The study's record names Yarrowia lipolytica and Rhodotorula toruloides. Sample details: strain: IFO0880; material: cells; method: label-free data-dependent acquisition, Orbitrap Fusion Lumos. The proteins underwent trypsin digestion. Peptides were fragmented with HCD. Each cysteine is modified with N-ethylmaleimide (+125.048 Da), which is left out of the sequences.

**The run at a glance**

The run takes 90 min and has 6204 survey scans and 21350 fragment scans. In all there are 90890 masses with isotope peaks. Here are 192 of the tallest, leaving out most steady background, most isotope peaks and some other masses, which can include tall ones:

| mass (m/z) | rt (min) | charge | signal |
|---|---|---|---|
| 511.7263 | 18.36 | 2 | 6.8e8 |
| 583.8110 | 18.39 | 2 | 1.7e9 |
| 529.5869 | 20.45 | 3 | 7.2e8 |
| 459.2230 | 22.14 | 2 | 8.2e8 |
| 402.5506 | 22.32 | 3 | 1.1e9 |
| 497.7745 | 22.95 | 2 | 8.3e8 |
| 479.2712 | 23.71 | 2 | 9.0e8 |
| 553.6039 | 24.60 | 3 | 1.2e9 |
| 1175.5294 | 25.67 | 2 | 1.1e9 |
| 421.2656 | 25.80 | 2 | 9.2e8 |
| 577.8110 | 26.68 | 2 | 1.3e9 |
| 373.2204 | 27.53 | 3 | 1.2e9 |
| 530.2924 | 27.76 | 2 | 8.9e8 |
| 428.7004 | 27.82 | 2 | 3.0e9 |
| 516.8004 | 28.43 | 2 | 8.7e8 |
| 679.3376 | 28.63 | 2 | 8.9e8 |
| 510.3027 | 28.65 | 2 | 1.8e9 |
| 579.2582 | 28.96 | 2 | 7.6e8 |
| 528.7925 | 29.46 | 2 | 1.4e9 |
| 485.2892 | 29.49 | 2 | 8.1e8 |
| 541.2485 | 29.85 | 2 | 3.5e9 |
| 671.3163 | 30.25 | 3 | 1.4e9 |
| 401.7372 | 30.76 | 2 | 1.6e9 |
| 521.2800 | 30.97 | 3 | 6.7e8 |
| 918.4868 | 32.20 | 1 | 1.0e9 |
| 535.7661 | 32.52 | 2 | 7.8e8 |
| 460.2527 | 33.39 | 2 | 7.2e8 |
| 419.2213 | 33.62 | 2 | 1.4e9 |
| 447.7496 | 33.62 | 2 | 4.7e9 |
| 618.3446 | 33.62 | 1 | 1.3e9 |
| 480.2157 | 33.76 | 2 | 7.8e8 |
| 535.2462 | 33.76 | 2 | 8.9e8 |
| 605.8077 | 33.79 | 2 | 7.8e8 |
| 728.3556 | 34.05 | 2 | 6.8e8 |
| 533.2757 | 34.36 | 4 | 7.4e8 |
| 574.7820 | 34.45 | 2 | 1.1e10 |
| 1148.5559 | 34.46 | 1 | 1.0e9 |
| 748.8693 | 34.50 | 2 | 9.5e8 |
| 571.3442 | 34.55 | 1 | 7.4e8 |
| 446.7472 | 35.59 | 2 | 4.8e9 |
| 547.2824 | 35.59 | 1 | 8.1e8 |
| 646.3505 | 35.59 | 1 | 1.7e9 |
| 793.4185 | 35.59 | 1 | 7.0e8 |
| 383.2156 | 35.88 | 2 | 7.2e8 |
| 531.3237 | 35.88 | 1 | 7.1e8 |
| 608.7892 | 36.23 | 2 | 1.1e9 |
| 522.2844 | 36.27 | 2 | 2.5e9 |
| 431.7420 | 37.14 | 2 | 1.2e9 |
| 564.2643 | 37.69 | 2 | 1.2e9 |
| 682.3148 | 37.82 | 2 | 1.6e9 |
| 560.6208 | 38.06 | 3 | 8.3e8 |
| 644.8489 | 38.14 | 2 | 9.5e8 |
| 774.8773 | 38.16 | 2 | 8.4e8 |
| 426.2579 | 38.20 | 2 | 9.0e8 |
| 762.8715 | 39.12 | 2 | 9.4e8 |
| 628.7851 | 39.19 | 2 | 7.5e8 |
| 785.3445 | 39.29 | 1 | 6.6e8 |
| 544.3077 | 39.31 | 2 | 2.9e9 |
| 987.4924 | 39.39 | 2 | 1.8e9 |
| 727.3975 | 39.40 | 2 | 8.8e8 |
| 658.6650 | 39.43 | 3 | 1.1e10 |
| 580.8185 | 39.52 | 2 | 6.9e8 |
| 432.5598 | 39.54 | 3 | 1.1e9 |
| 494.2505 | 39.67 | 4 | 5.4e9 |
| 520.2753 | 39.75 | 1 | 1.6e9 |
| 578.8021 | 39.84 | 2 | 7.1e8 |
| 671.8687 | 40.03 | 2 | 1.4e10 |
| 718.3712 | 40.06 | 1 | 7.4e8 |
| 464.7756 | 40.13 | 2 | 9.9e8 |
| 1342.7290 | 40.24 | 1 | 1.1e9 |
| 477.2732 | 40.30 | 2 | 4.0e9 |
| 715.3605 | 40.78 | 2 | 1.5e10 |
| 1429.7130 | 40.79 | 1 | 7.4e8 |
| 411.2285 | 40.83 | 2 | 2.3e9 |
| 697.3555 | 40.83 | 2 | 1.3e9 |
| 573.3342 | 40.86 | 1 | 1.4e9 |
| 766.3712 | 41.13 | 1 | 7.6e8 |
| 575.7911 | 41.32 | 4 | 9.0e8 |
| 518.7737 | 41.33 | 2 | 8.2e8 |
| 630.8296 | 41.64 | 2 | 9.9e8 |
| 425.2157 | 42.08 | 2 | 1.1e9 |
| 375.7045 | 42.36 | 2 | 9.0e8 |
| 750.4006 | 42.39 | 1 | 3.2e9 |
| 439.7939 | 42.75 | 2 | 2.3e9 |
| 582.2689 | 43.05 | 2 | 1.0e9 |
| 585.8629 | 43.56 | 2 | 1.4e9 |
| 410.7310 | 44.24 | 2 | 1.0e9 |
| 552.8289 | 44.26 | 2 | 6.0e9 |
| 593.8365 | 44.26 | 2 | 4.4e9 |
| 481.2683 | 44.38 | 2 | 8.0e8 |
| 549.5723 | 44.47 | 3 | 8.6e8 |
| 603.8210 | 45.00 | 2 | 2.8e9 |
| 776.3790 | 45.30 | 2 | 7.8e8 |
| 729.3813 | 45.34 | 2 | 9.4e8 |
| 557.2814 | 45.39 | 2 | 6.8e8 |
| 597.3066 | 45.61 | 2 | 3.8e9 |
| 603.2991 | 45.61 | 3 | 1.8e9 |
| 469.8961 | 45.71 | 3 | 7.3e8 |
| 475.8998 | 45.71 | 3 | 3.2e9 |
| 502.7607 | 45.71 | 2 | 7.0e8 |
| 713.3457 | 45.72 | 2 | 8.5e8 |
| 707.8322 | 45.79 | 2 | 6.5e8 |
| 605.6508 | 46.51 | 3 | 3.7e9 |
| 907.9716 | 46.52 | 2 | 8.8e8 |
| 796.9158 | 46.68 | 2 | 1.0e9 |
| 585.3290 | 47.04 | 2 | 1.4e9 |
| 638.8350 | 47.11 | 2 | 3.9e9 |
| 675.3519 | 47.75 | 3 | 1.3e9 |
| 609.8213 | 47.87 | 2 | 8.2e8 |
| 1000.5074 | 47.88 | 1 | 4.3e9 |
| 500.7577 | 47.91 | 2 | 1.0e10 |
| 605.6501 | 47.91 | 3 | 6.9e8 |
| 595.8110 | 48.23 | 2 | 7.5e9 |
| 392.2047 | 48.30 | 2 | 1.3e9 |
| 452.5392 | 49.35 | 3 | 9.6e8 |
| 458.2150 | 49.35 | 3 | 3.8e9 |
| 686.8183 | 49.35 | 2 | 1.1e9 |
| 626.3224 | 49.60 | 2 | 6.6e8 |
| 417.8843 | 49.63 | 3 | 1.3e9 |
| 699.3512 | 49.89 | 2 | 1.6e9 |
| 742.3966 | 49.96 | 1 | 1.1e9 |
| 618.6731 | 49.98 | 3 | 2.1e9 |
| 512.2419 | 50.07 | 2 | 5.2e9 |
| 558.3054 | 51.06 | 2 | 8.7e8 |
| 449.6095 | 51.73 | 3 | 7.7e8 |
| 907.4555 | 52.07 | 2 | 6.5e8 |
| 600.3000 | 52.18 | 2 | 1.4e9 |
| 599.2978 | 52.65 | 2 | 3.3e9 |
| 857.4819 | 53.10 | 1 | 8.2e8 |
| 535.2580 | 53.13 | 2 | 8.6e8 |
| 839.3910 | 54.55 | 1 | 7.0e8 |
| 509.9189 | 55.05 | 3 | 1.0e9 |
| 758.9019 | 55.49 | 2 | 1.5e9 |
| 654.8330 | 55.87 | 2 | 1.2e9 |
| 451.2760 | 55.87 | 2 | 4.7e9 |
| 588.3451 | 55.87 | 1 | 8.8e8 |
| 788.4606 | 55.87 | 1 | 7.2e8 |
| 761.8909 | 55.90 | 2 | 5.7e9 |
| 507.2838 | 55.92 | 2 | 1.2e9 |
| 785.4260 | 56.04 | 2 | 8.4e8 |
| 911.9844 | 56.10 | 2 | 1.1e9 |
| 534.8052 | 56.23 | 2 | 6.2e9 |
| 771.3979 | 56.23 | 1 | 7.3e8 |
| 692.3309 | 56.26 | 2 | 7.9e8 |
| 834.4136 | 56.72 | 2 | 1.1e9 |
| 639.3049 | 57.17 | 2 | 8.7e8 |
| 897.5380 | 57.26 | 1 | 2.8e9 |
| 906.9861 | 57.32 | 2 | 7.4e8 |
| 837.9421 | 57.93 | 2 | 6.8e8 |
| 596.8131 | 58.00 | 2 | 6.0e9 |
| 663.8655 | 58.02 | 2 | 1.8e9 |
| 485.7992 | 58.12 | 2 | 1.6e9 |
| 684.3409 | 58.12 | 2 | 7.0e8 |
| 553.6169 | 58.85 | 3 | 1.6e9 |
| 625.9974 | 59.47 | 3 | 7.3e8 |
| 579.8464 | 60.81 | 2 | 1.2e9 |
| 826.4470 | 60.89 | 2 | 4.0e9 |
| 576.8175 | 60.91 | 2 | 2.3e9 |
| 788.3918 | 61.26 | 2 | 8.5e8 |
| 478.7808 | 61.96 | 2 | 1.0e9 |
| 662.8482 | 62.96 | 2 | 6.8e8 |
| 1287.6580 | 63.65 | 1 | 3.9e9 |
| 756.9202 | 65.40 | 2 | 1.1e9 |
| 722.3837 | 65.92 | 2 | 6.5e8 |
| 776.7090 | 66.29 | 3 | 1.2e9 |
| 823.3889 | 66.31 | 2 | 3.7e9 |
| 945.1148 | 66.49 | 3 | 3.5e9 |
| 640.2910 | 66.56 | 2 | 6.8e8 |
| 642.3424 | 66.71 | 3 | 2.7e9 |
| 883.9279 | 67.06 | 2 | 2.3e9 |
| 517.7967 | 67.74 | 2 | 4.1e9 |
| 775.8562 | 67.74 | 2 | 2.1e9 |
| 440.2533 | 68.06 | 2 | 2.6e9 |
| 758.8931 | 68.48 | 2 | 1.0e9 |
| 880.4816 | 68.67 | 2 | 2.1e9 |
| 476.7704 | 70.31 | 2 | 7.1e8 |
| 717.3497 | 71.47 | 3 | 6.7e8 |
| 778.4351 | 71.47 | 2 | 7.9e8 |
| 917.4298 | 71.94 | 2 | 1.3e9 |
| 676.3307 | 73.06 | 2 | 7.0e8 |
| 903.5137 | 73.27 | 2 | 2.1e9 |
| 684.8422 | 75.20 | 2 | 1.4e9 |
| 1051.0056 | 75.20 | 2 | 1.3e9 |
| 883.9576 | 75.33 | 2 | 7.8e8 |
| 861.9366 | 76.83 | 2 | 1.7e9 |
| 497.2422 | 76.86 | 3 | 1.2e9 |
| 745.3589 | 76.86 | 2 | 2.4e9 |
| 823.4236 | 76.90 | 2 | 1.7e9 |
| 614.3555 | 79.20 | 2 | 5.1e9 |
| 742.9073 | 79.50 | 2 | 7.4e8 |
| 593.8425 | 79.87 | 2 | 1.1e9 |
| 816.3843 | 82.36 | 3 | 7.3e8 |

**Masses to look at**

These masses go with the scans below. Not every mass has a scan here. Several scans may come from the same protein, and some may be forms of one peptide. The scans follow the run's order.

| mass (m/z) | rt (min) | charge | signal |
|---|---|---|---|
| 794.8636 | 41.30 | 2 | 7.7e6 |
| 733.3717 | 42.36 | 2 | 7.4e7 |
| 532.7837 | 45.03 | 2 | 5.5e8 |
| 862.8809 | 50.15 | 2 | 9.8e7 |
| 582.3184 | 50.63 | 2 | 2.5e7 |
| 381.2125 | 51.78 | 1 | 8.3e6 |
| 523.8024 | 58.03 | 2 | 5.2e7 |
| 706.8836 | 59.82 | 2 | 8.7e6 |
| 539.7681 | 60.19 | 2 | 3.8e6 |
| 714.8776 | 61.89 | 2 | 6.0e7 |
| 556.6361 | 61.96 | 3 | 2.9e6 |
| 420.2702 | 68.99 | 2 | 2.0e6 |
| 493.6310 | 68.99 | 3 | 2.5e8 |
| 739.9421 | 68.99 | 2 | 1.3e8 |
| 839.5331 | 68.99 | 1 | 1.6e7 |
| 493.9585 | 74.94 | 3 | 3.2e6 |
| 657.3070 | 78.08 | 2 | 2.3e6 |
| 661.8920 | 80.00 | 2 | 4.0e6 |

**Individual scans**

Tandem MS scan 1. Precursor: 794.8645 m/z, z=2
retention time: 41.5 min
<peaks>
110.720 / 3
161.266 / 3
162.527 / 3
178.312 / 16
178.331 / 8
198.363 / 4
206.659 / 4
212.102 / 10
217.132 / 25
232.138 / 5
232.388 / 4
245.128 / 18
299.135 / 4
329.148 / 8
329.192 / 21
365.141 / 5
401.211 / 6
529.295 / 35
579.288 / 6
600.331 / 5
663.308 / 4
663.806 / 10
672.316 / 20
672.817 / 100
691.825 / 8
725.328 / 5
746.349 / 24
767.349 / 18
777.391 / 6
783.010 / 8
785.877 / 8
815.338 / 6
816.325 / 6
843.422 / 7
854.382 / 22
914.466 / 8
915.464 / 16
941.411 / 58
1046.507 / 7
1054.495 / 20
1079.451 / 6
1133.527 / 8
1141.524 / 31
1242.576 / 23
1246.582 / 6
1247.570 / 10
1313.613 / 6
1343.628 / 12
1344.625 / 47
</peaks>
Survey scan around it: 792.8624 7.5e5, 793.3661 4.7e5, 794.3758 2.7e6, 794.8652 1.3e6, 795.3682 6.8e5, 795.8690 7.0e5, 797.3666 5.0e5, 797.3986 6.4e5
Call: TSSATSLSSGMSYPGR, probability 99%
From: Cell wall surface anchored protein (AAT19DRAFT_10562, A0A2S9ZZ42)
Ions assigned: y_2 +GR (232.14), y_3 +P (329.19), y_5 +SY (579.29), y_7 +GM (767.35), y_8 +S (854.38), y_9 +S (941.41), y_10 +L (1054.50), y_11 +S (1141.52), y_12 +T (1242.58), y_13 +A (1313.61), y_14-H2O(2+) (691.83), b_4-H2O (329.15)

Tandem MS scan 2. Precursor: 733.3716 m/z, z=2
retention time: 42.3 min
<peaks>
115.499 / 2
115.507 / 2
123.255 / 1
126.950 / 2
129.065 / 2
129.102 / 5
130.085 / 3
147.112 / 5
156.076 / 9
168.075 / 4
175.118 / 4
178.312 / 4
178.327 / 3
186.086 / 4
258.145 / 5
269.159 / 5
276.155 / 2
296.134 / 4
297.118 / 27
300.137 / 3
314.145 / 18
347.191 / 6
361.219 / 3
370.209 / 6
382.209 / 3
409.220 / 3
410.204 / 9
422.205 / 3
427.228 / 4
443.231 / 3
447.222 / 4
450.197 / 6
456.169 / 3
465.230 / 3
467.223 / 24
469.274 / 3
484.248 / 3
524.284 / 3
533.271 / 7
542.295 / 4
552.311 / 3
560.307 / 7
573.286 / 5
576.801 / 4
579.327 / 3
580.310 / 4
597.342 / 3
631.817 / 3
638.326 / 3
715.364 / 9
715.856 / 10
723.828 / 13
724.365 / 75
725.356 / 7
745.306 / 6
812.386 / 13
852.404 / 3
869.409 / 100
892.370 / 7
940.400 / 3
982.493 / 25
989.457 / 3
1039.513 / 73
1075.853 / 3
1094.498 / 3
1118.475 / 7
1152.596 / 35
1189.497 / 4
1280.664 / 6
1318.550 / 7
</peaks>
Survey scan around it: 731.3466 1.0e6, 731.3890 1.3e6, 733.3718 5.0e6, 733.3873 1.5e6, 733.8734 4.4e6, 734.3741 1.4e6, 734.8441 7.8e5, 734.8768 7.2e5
Call: QGQLGIGSSNYSVR, probability 99%
From: Major facilitator superfamily (MFS) profile domain-containing protein (AAT19DRAFT_8516, A0A2T0AHF9)
Ions assigned: y_1 +R (175.12), y_3 +SV (361.22), y_4 +Y (524.28), y_5 +N (638.33), y_6 +S (725.36), y_7 +S (812.39), y_8 +G (869.41), y_9 +I (982.49), y_10 +G (1039.51), y_11 +L (1152.60), y_11(2+) (576.80), y_12 +Q (1280.66), b_2 +QG (186.09), b_3 +Q (314.15), b_4 +L (427.23), b_5 +G (484.25), b_6 +I (597.34), y_12-H2O(2+) (631.82), b_2-H2O (168.08), b_3-H2O (296.13), b_3-NH3 (297.12), b_4-H2O (409.22), b_4-NH3 (410.20), b_5-NH3 (467.22), b_6-H2O (579.33), b_6-NH3 (580.31), parent-H2O(2+) (724.37), int. IGS (258.15)

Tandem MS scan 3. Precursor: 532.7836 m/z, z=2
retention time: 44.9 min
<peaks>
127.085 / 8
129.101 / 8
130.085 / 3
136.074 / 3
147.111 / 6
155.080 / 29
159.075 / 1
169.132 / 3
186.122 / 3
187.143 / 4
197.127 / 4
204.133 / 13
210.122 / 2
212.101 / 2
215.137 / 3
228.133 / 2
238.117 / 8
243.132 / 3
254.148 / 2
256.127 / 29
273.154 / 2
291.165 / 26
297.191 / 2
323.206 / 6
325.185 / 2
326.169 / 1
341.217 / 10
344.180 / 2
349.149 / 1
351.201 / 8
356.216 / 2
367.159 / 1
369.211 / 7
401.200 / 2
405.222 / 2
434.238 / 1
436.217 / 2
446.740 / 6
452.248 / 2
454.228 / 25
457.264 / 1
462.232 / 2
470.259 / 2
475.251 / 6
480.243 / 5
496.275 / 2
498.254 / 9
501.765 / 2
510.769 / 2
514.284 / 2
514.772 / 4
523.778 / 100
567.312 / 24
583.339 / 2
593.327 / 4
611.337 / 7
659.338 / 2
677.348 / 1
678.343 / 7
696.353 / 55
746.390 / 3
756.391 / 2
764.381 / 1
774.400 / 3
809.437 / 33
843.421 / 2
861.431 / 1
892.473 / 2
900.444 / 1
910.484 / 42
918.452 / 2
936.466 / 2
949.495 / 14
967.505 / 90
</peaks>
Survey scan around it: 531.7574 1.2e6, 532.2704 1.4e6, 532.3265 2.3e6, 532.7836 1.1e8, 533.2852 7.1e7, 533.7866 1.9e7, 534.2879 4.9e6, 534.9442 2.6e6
Call: TLIEGPYGSK, probability 60% or TLIEGPYSGK, probability 5% or something else, probability 35%
The peaks leave doubt about the order of one residue pair.
From: Ferric reductase like transmembrane component-domain-containing protein (B0I71DRAFT_130187, A0A1H6PSN9, Yarrowia lipolytica), if the peptide is right
Ions assigned for the leading candidate: y_1 +K (147.11), y_3 +GS (291.17), y_4 +Y (454.23), b_2 +TL (215.14), b_4 +IE (457.26), b_5 +G (514.28), b_6 +P (611.34), b_7 +Y (774.40), b_9 +GS (918.45), y_1-H2O (129.10), y_1-NH3 (130.09), y_3-H2O (273.15), y_4-H2O (436.22), b_2-H2O (197.13), b_5-H2O (496.28), b_6-H2O (593.33), b_7-H2O (756.39), b_9-H2O (900.44), a_2 (187.14), a_6 (583.34), parent-H2O(2+) (523.78), int. LIE (356.22), imm(Y) (136.07)

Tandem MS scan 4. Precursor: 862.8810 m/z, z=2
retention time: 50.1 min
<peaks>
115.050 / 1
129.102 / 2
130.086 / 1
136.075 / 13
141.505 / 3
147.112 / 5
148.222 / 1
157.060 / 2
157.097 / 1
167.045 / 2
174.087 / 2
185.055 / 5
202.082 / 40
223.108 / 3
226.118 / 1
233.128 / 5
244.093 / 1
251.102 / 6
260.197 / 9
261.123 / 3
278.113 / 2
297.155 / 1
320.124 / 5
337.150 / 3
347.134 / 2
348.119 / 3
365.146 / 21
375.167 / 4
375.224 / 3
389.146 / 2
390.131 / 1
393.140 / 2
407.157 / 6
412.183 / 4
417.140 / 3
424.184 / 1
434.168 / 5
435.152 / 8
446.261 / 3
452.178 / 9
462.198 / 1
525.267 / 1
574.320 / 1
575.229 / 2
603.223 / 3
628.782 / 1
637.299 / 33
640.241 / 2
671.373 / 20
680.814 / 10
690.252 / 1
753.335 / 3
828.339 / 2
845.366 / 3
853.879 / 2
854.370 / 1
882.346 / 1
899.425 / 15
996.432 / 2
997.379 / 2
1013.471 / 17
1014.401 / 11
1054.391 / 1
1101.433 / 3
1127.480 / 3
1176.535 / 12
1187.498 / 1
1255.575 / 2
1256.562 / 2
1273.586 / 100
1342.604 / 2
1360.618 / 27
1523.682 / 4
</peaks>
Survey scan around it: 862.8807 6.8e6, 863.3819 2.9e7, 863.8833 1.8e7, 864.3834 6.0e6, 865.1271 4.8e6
Call: SNYSPYNCPQADIK, probability 99%
From: Amine oxidase domain-containing protein (AAT19DRAFT_10370, A0A2T0A0I1)
Ions assigned: y_1 +K (147.11), y_2 +I (260.20), y_3 +D (375.22), y_4 +A (446.26), y_5 +Q (574.32), y_6 +P (671.37), y_7 +C (899.43), y_8 +N (1013.47), y_9 +Y (1176.54), y_10 +P (1273.59), y_10(2+) (637.30), y_11 +S (1360.62), y_11(2+) (680.81), y_12 +Y (1523.68), b_2 +SN (202.08), b_3 +Y (365.15), b_4 +S (452.18), b_8 (1054.39), y_1-H2O (129.10), y_1-NH3 (130.09), y_10-H2O (1255.58), y_10-NH3 (1256.56), y_10-NH3(2+) (628.78), y_11-H2O (1342.60), y_12-H2O(2+) (753.34), b_2-NH3 (185.06), b_3-H2O (347.13), b_3-NH3 (348.12), b_4-H2O (434.17), b_4-NH3 (435.15), a_2 (174.09), a_3 (337.15), a_4 (424.18), parent-H2O(2+) (853.88), parent-NH3(2+) (854.37), int. YS-CO (223.11), int. PQ (226.12), int. PY-CO (233.13), int. YS (251.10), int. PY (261.12), int. NY (278.11), int. PQA (297.16), int. PYN (375.17), int. PQAD (412.18), int. NYSP (462.20), int. PQADI (525.27), int. PYNC (603.22), int. PYNCPQ (828.34), imm(Y) (136.08)

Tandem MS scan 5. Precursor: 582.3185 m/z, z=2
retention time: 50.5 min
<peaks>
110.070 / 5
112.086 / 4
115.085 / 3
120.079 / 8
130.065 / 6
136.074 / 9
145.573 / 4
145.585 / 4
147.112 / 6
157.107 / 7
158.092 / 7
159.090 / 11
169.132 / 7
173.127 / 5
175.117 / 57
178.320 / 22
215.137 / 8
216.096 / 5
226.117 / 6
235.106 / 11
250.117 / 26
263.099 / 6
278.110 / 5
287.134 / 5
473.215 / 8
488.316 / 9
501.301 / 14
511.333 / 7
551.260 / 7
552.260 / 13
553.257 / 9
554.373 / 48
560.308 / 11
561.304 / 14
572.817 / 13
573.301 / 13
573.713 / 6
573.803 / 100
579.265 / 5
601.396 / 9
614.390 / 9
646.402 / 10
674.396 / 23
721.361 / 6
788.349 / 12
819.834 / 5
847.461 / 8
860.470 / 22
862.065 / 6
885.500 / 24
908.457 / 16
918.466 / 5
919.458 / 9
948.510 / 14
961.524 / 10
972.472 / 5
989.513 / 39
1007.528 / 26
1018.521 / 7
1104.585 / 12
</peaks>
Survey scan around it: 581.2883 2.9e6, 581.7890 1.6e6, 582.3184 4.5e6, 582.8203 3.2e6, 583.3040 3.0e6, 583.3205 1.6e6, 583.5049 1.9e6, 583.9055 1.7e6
Call: RVGTFIWER, probability 95%
From: Alpha/Beta hydrolase fold (AAT19DRAFT_11473, A0A2S9ZWW3)
Ions assigned: y_1 +R (175.12), y_7 (908.46), y_8 +V (1007.53), b_5 (561.30), b_6 +I (674.40), b_7 +W (860.47), b_8 +E (989.51), y_1-H2O (157.11), y_1-NH3 (158.09), y_2-NH3 (287.13), y_3-NH3 (473.22), b_8-NH3 (972.47), a_6 (646.40), a_8 (961.52), parent-H2O(2+) (573.30), parent-NH3(2+) (573.80), imm(R-NH3) (112.09), imm(F) (120.08), imm(W) (159.09)

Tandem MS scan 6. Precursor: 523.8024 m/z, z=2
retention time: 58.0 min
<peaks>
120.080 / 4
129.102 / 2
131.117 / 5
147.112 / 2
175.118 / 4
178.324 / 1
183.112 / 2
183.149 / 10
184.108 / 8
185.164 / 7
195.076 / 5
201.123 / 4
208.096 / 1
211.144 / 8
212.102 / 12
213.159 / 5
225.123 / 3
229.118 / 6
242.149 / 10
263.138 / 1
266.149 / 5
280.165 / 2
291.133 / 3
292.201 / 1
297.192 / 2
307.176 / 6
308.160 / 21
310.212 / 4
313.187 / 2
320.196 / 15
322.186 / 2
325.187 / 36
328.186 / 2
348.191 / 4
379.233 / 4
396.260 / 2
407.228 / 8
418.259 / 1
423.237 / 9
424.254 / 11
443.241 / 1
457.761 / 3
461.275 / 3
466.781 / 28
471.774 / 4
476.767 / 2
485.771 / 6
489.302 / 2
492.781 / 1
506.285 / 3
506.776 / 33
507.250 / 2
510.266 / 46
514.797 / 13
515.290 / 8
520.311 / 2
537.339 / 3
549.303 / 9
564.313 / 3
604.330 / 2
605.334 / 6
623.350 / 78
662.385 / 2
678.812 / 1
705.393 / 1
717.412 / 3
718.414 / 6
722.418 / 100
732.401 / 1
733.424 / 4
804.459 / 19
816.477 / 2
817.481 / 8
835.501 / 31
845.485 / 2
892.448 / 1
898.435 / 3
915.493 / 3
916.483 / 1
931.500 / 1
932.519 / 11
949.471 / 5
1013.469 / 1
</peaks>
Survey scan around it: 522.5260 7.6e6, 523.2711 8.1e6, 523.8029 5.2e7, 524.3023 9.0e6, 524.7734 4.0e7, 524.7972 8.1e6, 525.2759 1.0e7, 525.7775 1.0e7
Call: NPIVLSTFR, probability 99%
From: BY PROTMAP: gi|647400532|emb|CDR46091.1| RHTO0S12e00210g1_1 [Rhodosporidium toruloides] (FGENESH: predicted gene_14.264, A0A0K3CPF1)
Ions assigned: y_1 +R (175.12), y_2 +F (322.19), y_3 +T (423.24), y_4 +S (510.27), y_5 +L (623.35), y_6 +V (722.42), y_7 +I (835.50), y_7(2+) (418.26), y_8(2+) +P (466.78), b_2 +NP (212.10), b_3 +I (325.19), b_4 +V (424.25), b_5 +L (537.34), y_5-H2O (605.33), y_6-NH3 (705.39), b_2-NH3 (195.08), b_3-H2O (307.18), b_3-NH3 (308.16), b_4-NH3 (407.23), b_5-NH3 (520.31), a_2 (184.11), a_3 (297.19), a_4 (396.26), parent-H2O(2+) (514.80), parent-NH3(2+) (515.29), int. LS-H2O (183.11), int. PI-CO (183.15), int. IV-CO (185.16), int. LS (201.12), int. PI (211.14), int. IV (213.16), int. PIV (310.21), imm(F) (120.08)

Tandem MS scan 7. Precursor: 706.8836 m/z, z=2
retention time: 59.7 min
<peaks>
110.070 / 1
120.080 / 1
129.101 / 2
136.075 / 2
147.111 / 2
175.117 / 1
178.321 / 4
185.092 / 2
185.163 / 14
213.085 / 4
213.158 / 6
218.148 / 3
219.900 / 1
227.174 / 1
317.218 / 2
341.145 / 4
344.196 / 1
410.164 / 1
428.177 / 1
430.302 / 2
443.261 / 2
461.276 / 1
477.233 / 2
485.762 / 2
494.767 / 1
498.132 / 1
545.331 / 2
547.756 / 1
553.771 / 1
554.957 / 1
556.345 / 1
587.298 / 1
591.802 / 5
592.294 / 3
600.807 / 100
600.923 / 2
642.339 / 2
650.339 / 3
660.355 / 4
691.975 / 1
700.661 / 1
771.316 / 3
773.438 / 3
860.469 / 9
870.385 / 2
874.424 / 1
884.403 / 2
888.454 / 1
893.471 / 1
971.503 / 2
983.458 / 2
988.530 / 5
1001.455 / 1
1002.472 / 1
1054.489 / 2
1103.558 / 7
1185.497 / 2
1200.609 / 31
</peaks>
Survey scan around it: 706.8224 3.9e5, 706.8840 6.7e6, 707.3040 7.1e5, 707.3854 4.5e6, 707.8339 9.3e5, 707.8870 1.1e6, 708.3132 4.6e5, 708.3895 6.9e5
Call: IVPDQSLDDIVAK, probability 99%
From: BY PROTMAP: gi|647400532|emb|CDR46091.1| RHTO0S12e00210g1_1 [Rhodosporidium toruloides] (FGENESH: predicted gene_14.264, A0A0K3CPF1)
Ions assigned: y_1 +K (147.11), y_2 +A (218.15), y_3 +V (317.22), y_4 +I (430.30), y_5 +D (545.33), y_6 +D (660.36), y_7 +L (773.44), y_8 +S (860.47), y_9 +Q (988.53), y_9(2+) (494.77), y_10 +D (1103.56), y_11 +P (1200.61), y_11(2+) (600.81), y_12(2+) +V (650.34), b_2 +IV (213.16), b_9 (983.46), y_1-H2O (129.10), y_6-H2O (642.34), y_9-NH3 (971.50), y_9-H2O(2+) (485.76), y_11-H2O(2+) (591.80), y_11-NH3(2+) (592.29), a_2 (185.16), int. PD-CO (185.09), int. PD (213.09), int. PDQ (341.15), int. PDQS (428.18)

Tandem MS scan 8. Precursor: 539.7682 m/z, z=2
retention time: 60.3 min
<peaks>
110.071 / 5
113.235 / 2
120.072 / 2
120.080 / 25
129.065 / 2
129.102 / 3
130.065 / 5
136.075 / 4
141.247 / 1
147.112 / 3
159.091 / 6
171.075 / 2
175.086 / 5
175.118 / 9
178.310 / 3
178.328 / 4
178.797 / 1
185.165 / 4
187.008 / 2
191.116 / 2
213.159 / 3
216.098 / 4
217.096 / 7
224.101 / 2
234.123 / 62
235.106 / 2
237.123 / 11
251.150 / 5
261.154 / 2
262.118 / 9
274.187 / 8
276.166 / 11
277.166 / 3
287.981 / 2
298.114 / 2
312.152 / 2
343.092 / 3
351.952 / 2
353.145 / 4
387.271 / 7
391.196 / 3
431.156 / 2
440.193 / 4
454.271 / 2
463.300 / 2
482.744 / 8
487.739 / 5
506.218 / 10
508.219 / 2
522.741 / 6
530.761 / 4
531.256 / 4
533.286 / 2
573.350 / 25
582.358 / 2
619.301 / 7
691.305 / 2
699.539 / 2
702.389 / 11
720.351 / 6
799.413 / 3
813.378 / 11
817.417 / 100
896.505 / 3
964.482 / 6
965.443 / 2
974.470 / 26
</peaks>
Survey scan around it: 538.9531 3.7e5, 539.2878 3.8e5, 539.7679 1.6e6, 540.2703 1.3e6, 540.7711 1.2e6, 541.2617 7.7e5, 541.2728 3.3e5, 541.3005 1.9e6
Call: NFDEWIVR, probability 99%
From: Amine oxidase domain-containing protein (AAT19DRAFT_10370, A0A2T0A0I1)
Ions assigned: y_1 +R (175.12), y_2 +V (274.19), y_3 +I (387.27), y_4 +W (573.35), y_5 +E (702.39), y_6 +D (817.42), y_7 +F (964.48), y_7(2+) (482.74), b_2 +NF (262.12), y_6-H2O (799.41), a_2 (234.12), parent-H2O(2+) (530.76), parent-NH3(2+) (531.26), int. IV-CO (185.17), int. IV (213.16), int. DEW (431.16), imm(F) (120.08), imm(W) (159.09)

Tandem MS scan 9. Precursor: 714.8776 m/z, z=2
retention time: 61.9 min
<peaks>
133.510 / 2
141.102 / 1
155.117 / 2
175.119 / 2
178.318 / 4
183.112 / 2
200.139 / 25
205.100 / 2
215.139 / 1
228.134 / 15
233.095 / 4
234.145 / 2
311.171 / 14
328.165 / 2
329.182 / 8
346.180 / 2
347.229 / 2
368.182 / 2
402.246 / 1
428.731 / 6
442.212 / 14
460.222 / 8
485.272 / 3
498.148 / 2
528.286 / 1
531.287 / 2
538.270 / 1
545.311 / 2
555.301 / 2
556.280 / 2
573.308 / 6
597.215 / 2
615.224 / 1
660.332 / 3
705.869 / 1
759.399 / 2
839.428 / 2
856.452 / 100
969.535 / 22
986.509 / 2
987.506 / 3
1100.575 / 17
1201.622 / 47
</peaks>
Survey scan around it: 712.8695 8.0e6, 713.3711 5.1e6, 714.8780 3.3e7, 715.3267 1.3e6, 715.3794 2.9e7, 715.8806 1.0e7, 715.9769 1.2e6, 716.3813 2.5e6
Call: NITMLPVEEQVR, probability 99%
From: Amine oxidase domain-containing protein (AAT19DRAFT_10370, A0A2T0A0I1)
Ions assigned: y_1 +R (175.12), y_3 +QV (402.25), y_4 +E (531.29), y_5 +E (660.33), y_6 +V (759.40), y_7 +P (856.45), y_7(2+) (428.73), y_8 +L (969.54), y_8(2+) (485.27), y_9 +M (1100.58), y_10 +T (1201.62), b_2 +NI (228.13), b_3 +T (329.18), b_4 +M (460.22), b_5 +L (573.31), y_7-NH3 (839.43), b_3-H2O (311.17), b_4-H2O (442.21), b_5-H2O (555.30), b_5-NH3 (556.28), a_2 (200.14), a_5 (545.31), parent-H2O(2+) (705.87), int. TM-CO (205.10), int. IT (215.14), int. TM (233.10), int. ITM (346.18)

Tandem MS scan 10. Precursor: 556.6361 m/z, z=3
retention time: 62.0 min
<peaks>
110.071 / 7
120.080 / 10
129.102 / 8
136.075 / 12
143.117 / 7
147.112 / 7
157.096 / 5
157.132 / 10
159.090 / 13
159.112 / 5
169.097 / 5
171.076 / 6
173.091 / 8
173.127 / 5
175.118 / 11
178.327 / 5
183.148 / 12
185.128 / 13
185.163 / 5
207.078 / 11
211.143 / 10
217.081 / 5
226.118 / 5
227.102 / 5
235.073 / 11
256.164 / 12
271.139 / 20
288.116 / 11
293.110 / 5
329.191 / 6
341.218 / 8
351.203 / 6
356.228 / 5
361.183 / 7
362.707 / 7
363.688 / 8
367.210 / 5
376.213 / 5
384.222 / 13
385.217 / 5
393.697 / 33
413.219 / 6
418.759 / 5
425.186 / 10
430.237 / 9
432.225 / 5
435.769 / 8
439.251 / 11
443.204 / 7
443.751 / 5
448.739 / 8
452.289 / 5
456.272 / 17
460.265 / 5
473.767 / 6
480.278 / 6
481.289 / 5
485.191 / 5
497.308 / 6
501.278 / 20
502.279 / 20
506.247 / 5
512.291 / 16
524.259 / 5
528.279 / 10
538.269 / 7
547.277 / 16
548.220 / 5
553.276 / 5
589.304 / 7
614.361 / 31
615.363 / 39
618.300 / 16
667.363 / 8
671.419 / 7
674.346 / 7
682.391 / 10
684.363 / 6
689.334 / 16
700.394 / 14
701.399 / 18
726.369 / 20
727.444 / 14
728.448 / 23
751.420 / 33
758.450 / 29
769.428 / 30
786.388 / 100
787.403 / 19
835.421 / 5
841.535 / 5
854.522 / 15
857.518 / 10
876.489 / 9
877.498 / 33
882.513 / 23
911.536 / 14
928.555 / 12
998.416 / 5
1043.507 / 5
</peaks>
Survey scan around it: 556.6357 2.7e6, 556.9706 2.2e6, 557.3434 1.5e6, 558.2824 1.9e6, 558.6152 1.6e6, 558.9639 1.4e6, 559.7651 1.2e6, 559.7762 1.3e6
Call: RALNGLGSLPAWAGER, probability 99%
From: dolichol kinase (RHTO0S_03e09472g, A0A061AUQ0)
Ions assigned: y_1 +R (175.12), y_3 +GE (361.18), y_4 +A (432.23), y_5 +W (618.30), y_6 +A (689.33), y_7 +P (786.39), y_7(2+) (393.70), y_10 +GSL (1043.51), b_5 (512.29), b_7 +LG (682.39), b_8 +S (769.43), b_8(2+) (385.22), b_9 +L (882.51), b_8-H2O (751.42), b_8-H2O(2+) (376.21), b_10-H2O(2+) (481.29), a_9 (854.52), imm(W) (159.09)
Apparently also in the isolation window: GVNLLIATPGR [z=2] - b_2 (157.10), b_3 (271.14), y_3 (329.19), b_4 (384.22), y_4 (430.24), b_5 (497.31), y_5 (501.28), y_6 (614.36), y_7 (727.44)

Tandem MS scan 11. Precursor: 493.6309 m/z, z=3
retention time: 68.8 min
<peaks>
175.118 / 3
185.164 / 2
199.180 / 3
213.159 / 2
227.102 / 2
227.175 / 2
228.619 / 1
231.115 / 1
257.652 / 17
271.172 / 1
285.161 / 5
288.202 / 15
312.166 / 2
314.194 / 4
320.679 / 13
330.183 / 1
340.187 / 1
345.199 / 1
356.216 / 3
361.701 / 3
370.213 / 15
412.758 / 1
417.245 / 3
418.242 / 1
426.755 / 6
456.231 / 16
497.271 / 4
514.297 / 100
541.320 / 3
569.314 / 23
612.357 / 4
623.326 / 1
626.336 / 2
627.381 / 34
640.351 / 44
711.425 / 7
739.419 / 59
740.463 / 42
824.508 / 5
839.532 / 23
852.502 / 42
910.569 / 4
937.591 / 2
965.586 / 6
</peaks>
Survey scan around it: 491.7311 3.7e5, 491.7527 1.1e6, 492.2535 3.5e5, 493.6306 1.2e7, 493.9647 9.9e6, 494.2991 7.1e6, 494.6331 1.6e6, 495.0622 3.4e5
Call: RNGQLAVLLPELR, probability 99%
From: Amine oxidase domain-containing protein (AAT19DRAFT_10370, A0A2T0A0I1)
Ions assigned: y_1 +R (175.12), y_2 +L (288.20), y_3 +E (417.25), y_4 +P (514.30), y_4(2+) (257.65), y_5 +L (627.38), y_5(2+) (314.19), y_6 +L (740.46), y_7 +V (839.53), y_8 +A (910.57), b_4 (456.23), b_4(2+) (228.62), b_5 +L (569.31), b_5(2+) (285.16), b_6 +A (640.35), b_6(2+) (320.68), b_7 +V (739.42), b_7(2+) (370.21), b_8 +L (852.50), b_8(2+) (426.76), b_9 +L (965.59), y_4-NH3 (497.27), b_6-NH3 (623.33), b_6-NH3(2+) (312.17), b_7-NH3(2+) (361.70), b_8-NH3(2+) (418.24), a_5 (541.32), a_6 (612.36), a_7 (711.43), a_8 (824.51), a_9 (937.59), int. VL-CO (185.16), int. LL-CO (199.18), int. VL (213.16), int. PE (227.10), int. LL (227.18), int. LPE (340.19)

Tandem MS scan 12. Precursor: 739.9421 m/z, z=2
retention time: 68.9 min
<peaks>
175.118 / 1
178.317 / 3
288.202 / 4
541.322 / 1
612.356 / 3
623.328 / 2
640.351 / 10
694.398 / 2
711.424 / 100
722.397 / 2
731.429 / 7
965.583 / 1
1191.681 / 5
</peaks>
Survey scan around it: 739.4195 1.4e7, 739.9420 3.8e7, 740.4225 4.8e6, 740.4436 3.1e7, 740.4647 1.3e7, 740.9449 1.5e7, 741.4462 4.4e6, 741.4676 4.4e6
Same neutral mass as scan 11, in a different charge state and at about the same time. Recurring here: scan 11's b_6, b_9, y_1 and y_2.
Call: RNGQLAVLLPELR, probability 90%
From: Amine oxidase domain-containing protein (AAT19DRAFT_10370, A0A2T0A0I1)
Ions assigned: y_1 +R (175.12), y_2 +L (288.20), b_6 (640.35), b_9 +VLL (965.58), b_11 +PE (1191.68), b_6-NH3 (623.33), b_7-NH3 (722.40), a_6 (612.36), parent-NH3(2+) (731.43)

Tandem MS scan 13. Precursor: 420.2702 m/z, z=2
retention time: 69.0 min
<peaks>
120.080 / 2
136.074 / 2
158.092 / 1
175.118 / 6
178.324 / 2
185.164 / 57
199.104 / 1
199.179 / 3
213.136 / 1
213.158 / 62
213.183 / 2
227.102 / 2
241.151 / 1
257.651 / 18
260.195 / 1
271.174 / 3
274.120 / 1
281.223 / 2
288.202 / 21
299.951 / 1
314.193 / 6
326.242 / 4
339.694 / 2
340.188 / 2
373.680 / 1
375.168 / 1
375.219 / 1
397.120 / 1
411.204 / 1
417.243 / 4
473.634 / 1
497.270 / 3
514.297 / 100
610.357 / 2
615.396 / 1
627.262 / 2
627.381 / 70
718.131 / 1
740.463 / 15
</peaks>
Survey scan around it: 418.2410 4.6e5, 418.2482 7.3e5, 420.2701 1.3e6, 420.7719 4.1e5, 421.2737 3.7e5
Relative to scan 12, this peptide measures about 639.34 Da lighter. The two peak together, so the shorter may have broken off the longer in the ion source. Recurring here: scan 12's y_1 and y_2. Shifted by that mass: scan 12's b_9 to 326.24 (b_3 here).
Call: VLLPELR, probability 99%
From: Amine oxidase domain-containing protein (AAT19DRAFT_10370, A0A2T0A0I1)
Ions assigned: y_1 +R (175.12), y_2 +L (288.20), y_3 +E (417.24), y_4 +P (514.30), y_4(2+) (257.65), y_5 +L (627.38), y_5(2+) (314.19), y_6 +L (740.46), b_2 +VL (213.16), b_3 +L (326.24), y_1-NH3 (158.09), y_2-NH3 (271.17), y_4-NH3 (497.27), y_5-NH3 (610.36), a_2 (185.16), int. PE (227.10), int. LPE (340.19)

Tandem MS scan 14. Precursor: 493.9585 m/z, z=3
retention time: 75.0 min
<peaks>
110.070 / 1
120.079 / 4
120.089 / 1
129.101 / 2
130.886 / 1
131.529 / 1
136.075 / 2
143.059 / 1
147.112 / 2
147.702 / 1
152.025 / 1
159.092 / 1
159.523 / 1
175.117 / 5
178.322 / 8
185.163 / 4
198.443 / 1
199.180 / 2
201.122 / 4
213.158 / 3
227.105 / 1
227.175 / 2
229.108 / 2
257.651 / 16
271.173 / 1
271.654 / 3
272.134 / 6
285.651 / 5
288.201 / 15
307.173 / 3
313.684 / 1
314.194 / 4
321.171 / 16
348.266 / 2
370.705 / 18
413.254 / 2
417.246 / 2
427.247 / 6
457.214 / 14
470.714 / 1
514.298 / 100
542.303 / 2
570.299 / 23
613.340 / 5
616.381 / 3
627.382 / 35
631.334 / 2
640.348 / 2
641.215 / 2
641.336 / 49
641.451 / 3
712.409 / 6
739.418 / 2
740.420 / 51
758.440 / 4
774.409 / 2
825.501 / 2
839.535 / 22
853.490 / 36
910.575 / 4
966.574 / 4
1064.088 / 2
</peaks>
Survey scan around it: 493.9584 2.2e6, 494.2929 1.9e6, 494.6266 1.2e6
Against scan 11, the neutral mass is about 0.98 Da heavier. Shared peaks include that scan's y_2, y_3, y_4, y_4(2+), y_5, y_5(2+), y_7 and y_8. Moved by the same mass, divided by the ion's charge: that scan's b_4 to 457.21, b_4(2+) to 229.11, b_5 to 570.30, b_5(2+) to 285.65, b_6 to 641.34.
Call: RN[+0.9840]GQLAVLLPELR, probability 99%
From: Amine oxidase domain-containing protein (AAT19DRAFT_10370, A0A2T0A0I1)
Ions assigned: y_1 +R (175.12), y_2 +L (288.20), y_3 +E (417.25), y_4 +P (514.30), y_4(2+) (257.65), y_5 +L (627.38), y_5(2+) (314.19), y_7 +VL (839.54), y_8 +A (910.58), b_2 +RN[+0.9840] (272.13), b_4 +GQ (457.21), b_4(2+) (229.11), b_5 +L (570.30), b_5(2+) (285.65), b_6 +A (641.34), b_6(2+) (321.17), b_7(2+) +V (370.71), b_8 +L (853.49), b_8(2+) (427.25), b_9 +L (966.57), y_2-NH3 (271.17), a_5 (542.30), a_6 (613.34), int. VL-CO (185.16), int. LL-CO (199.18), int. VL (213.16), int. LL (227.18)

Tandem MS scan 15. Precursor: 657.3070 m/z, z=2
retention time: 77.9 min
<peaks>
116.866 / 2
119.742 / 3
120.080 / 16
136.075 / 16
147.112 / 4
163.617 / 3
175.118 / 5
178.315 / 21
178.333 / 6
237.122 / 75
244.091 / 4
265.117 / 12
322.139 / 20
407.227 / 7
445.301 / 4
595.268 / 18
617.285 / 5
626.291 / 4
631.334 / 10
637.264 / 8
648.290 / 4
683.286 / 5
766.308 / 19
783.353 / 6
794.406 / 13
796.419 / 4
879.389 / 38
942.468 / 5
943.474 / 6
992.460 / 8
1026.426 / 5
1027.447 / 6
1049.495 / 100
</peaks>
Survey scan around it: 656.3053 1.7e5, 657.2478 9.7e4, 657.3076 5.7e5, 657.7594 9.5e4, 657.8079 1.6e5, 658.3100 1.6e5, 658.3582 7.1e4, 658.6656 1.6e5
Call: TYGLLEDCFK, probability 99%
From: RHTO0S05e04742g1_1 (RHTO0S_05e04742g, A0A061AYV7)
Ions assigned: y_1 +K (147.11), y_4 +DCF (637.26), y_5 +E (766.31), y_6 +L (879.39), y_8 +GL (1049.50), b_2 +TY (265.12), b_3 +G (322.14), a_2 (237.12), imm(F) (120.08), imm(Y) (136.08)

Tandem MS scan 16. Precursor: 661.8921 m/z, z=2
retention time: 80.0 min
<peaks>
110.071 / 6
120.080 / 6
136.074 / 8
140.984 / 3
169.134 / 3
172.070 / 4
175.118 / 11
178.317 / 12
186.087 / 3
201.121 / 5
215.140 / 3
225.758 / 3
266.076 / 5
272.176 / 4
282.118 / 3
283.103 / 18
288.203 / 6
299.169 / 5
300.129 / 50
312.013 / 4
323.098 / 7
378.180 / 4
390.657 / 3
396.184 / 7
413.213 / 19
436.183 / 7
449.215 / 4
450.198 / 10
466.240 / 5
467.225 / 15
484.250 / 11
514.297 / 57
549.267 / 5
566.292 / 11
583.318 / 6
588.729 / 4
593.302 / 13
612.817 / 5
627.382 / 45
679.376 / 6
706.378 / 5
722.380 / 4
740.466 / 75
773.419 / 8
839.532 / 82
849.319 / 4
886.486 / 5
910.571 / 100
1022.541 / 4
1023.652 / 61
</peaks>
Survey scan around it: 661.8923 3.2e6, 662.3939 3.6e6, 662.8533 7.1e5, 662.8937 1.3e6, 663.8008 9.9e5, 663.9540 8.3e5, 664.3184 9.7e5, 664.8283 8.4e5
Against scan 12, this peptide measures about 156.10 Da lighter. Shared peaks include that scan's y_1 and y_2. Shifted by that mass: scan 12's b_6 to 484.25 (b_5 here).
Call: NGQLAVLLPELR, probability 99%
From: Amine oxidase domain-containing protein (AAT19DRAFT_10370, A0A2T0A0I1)
Ions assigned: y_1 +R (175.12), y_2 +L (288.20), y_4 +PE (514.30), y_5 +L (627.38), y_6 +L (740.47), y_7 +V (839.53), y_8 +A (910.57), y_9 +L (1023.65), b_2 +NG (172.07), b_3 +Q (300.13), b_4 +L (413.21), b_5 +A (484.25), b_6 +V (583.32), b_3-H2O (282.12), b_3-NH3 (283.10), b_4-NH3 (396.18), b_5-H2O (466.24), b_5-NH3 (467.23), b_6-NH3 (566.29), b_7-NH3 (679.38), int. GQ (186.09), int. GQL (299.17)

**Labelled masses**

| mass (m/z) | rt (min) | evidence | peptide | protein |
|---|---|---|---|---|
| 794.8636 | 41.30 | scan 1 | TSSATSLSSGMSYPGR | Cell wall surface anchored protein (A0A2S9ZZ42) |
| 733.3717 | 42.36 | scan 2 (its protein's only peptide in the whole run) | QGQLGIGSSNYSVR | Major facilitator superfamily (MFS) profile domain-containing protein (A0A2T0AHF9) (rests on one peptide) |
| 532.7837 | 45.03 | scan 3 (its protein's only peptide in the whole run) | TLIEGPYGSK (uncertain) | Ferric reductase like transmembrane component-domain-containing protein (A0A1H6PSN9), if the peptide is right (rests on one peptide) |
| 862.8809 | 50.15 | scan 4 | SNYSPYNCPQADIK | Amine oxidase domain-containing protein (A0A2T0A0I1) |
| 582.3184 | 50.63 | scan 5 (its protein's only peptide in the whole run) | RVGTFIWER | Alpha/Beta hydrolase fold (A0A2S9ZWW3) (rests on one peptide) |
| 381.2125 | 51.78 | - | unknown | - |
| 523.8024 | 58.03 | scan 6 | NPIVLSTFR | BY PROTMAP: gi|647400532|emb|CDR46091.1| RHTO0S12e00210g1_1 [Rhodosporidium toruloides] (A0A0K3CPF1) |
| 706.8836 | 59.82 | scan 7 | IVPDQSLDDIVAK | BY PROTMAP: gi|647400532|emb|CDR46091.1| RHTO0S12e00210g1_1 [Rhodosporidium toruloides] (A0A0K3CPF1) |
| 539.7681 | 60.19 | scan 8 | NFDEWIVR | Amine oxidase domain-containing protein (A0A2T0A0I1) |
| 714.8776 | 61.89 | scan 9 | NITMLPVEEQVR | Amine oxidase domain-containing protein (A0A2T0A0I1) |
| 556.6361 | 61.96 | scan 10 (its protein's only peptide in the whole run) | RALNGLGSLPAWAGER | dolichol kinase (A0A061AUQ0) (rests on one peptide) |
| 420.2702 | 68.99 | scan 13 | VLLPELR | Amine oxidase domain-containing protein (A0A2T0A0I1) |
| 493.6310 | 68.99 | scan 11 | RNGQLAVLLPELR | Amine oxidase domain-containing protein (A0A2T0A0I1) |
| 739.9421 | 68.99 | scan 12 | RNGQLAVLLPELR | Amine oxidase domain-containing protein (A0A2T0A0I1) |
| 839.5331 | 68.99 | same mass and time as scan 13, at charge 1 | VLLPELR | Amine oxidase domain-containing protein (A0A2T0A0I1) |
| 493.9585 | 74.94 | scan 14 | RN[+0.9840]GQLAVLLPELR | Amine oxidase domain-containing protein (A0A2T0A0I1) |
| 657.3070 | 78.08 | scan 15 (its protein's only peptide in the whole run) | TYGLLEDCFK | RHTO0S05e04742g1_1 (A0A061AYV7) (rests on one peptide) |
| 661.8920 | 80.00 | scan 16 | NGQLAVLLPELR | Amine oxidase domain-containing protein (A0A2T0A0I1) |

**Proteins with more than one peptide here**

- Scans 4, 8, 9, 11, 12, 13, 14 and 16: 6 peptides of Amine oxidase domain-containing protein (AAT19DRAFT_10370, A0A2T0A0I1). These scans cover residues 111-122, 143-150, 333-346 and 430-442 of its 502 residues.
- Scans 6 and 7: 2 peptides of BY PROTMAP: gi|647400532|emb|CDR46091.1| RHTO0S12e00210g1_1 [Rhodosporidium toruloides] (FGENESH: predicted gene_14.264, A0A0K3CPF1). These scans cover residues 625-633 and 899-911 of its 1030 residues.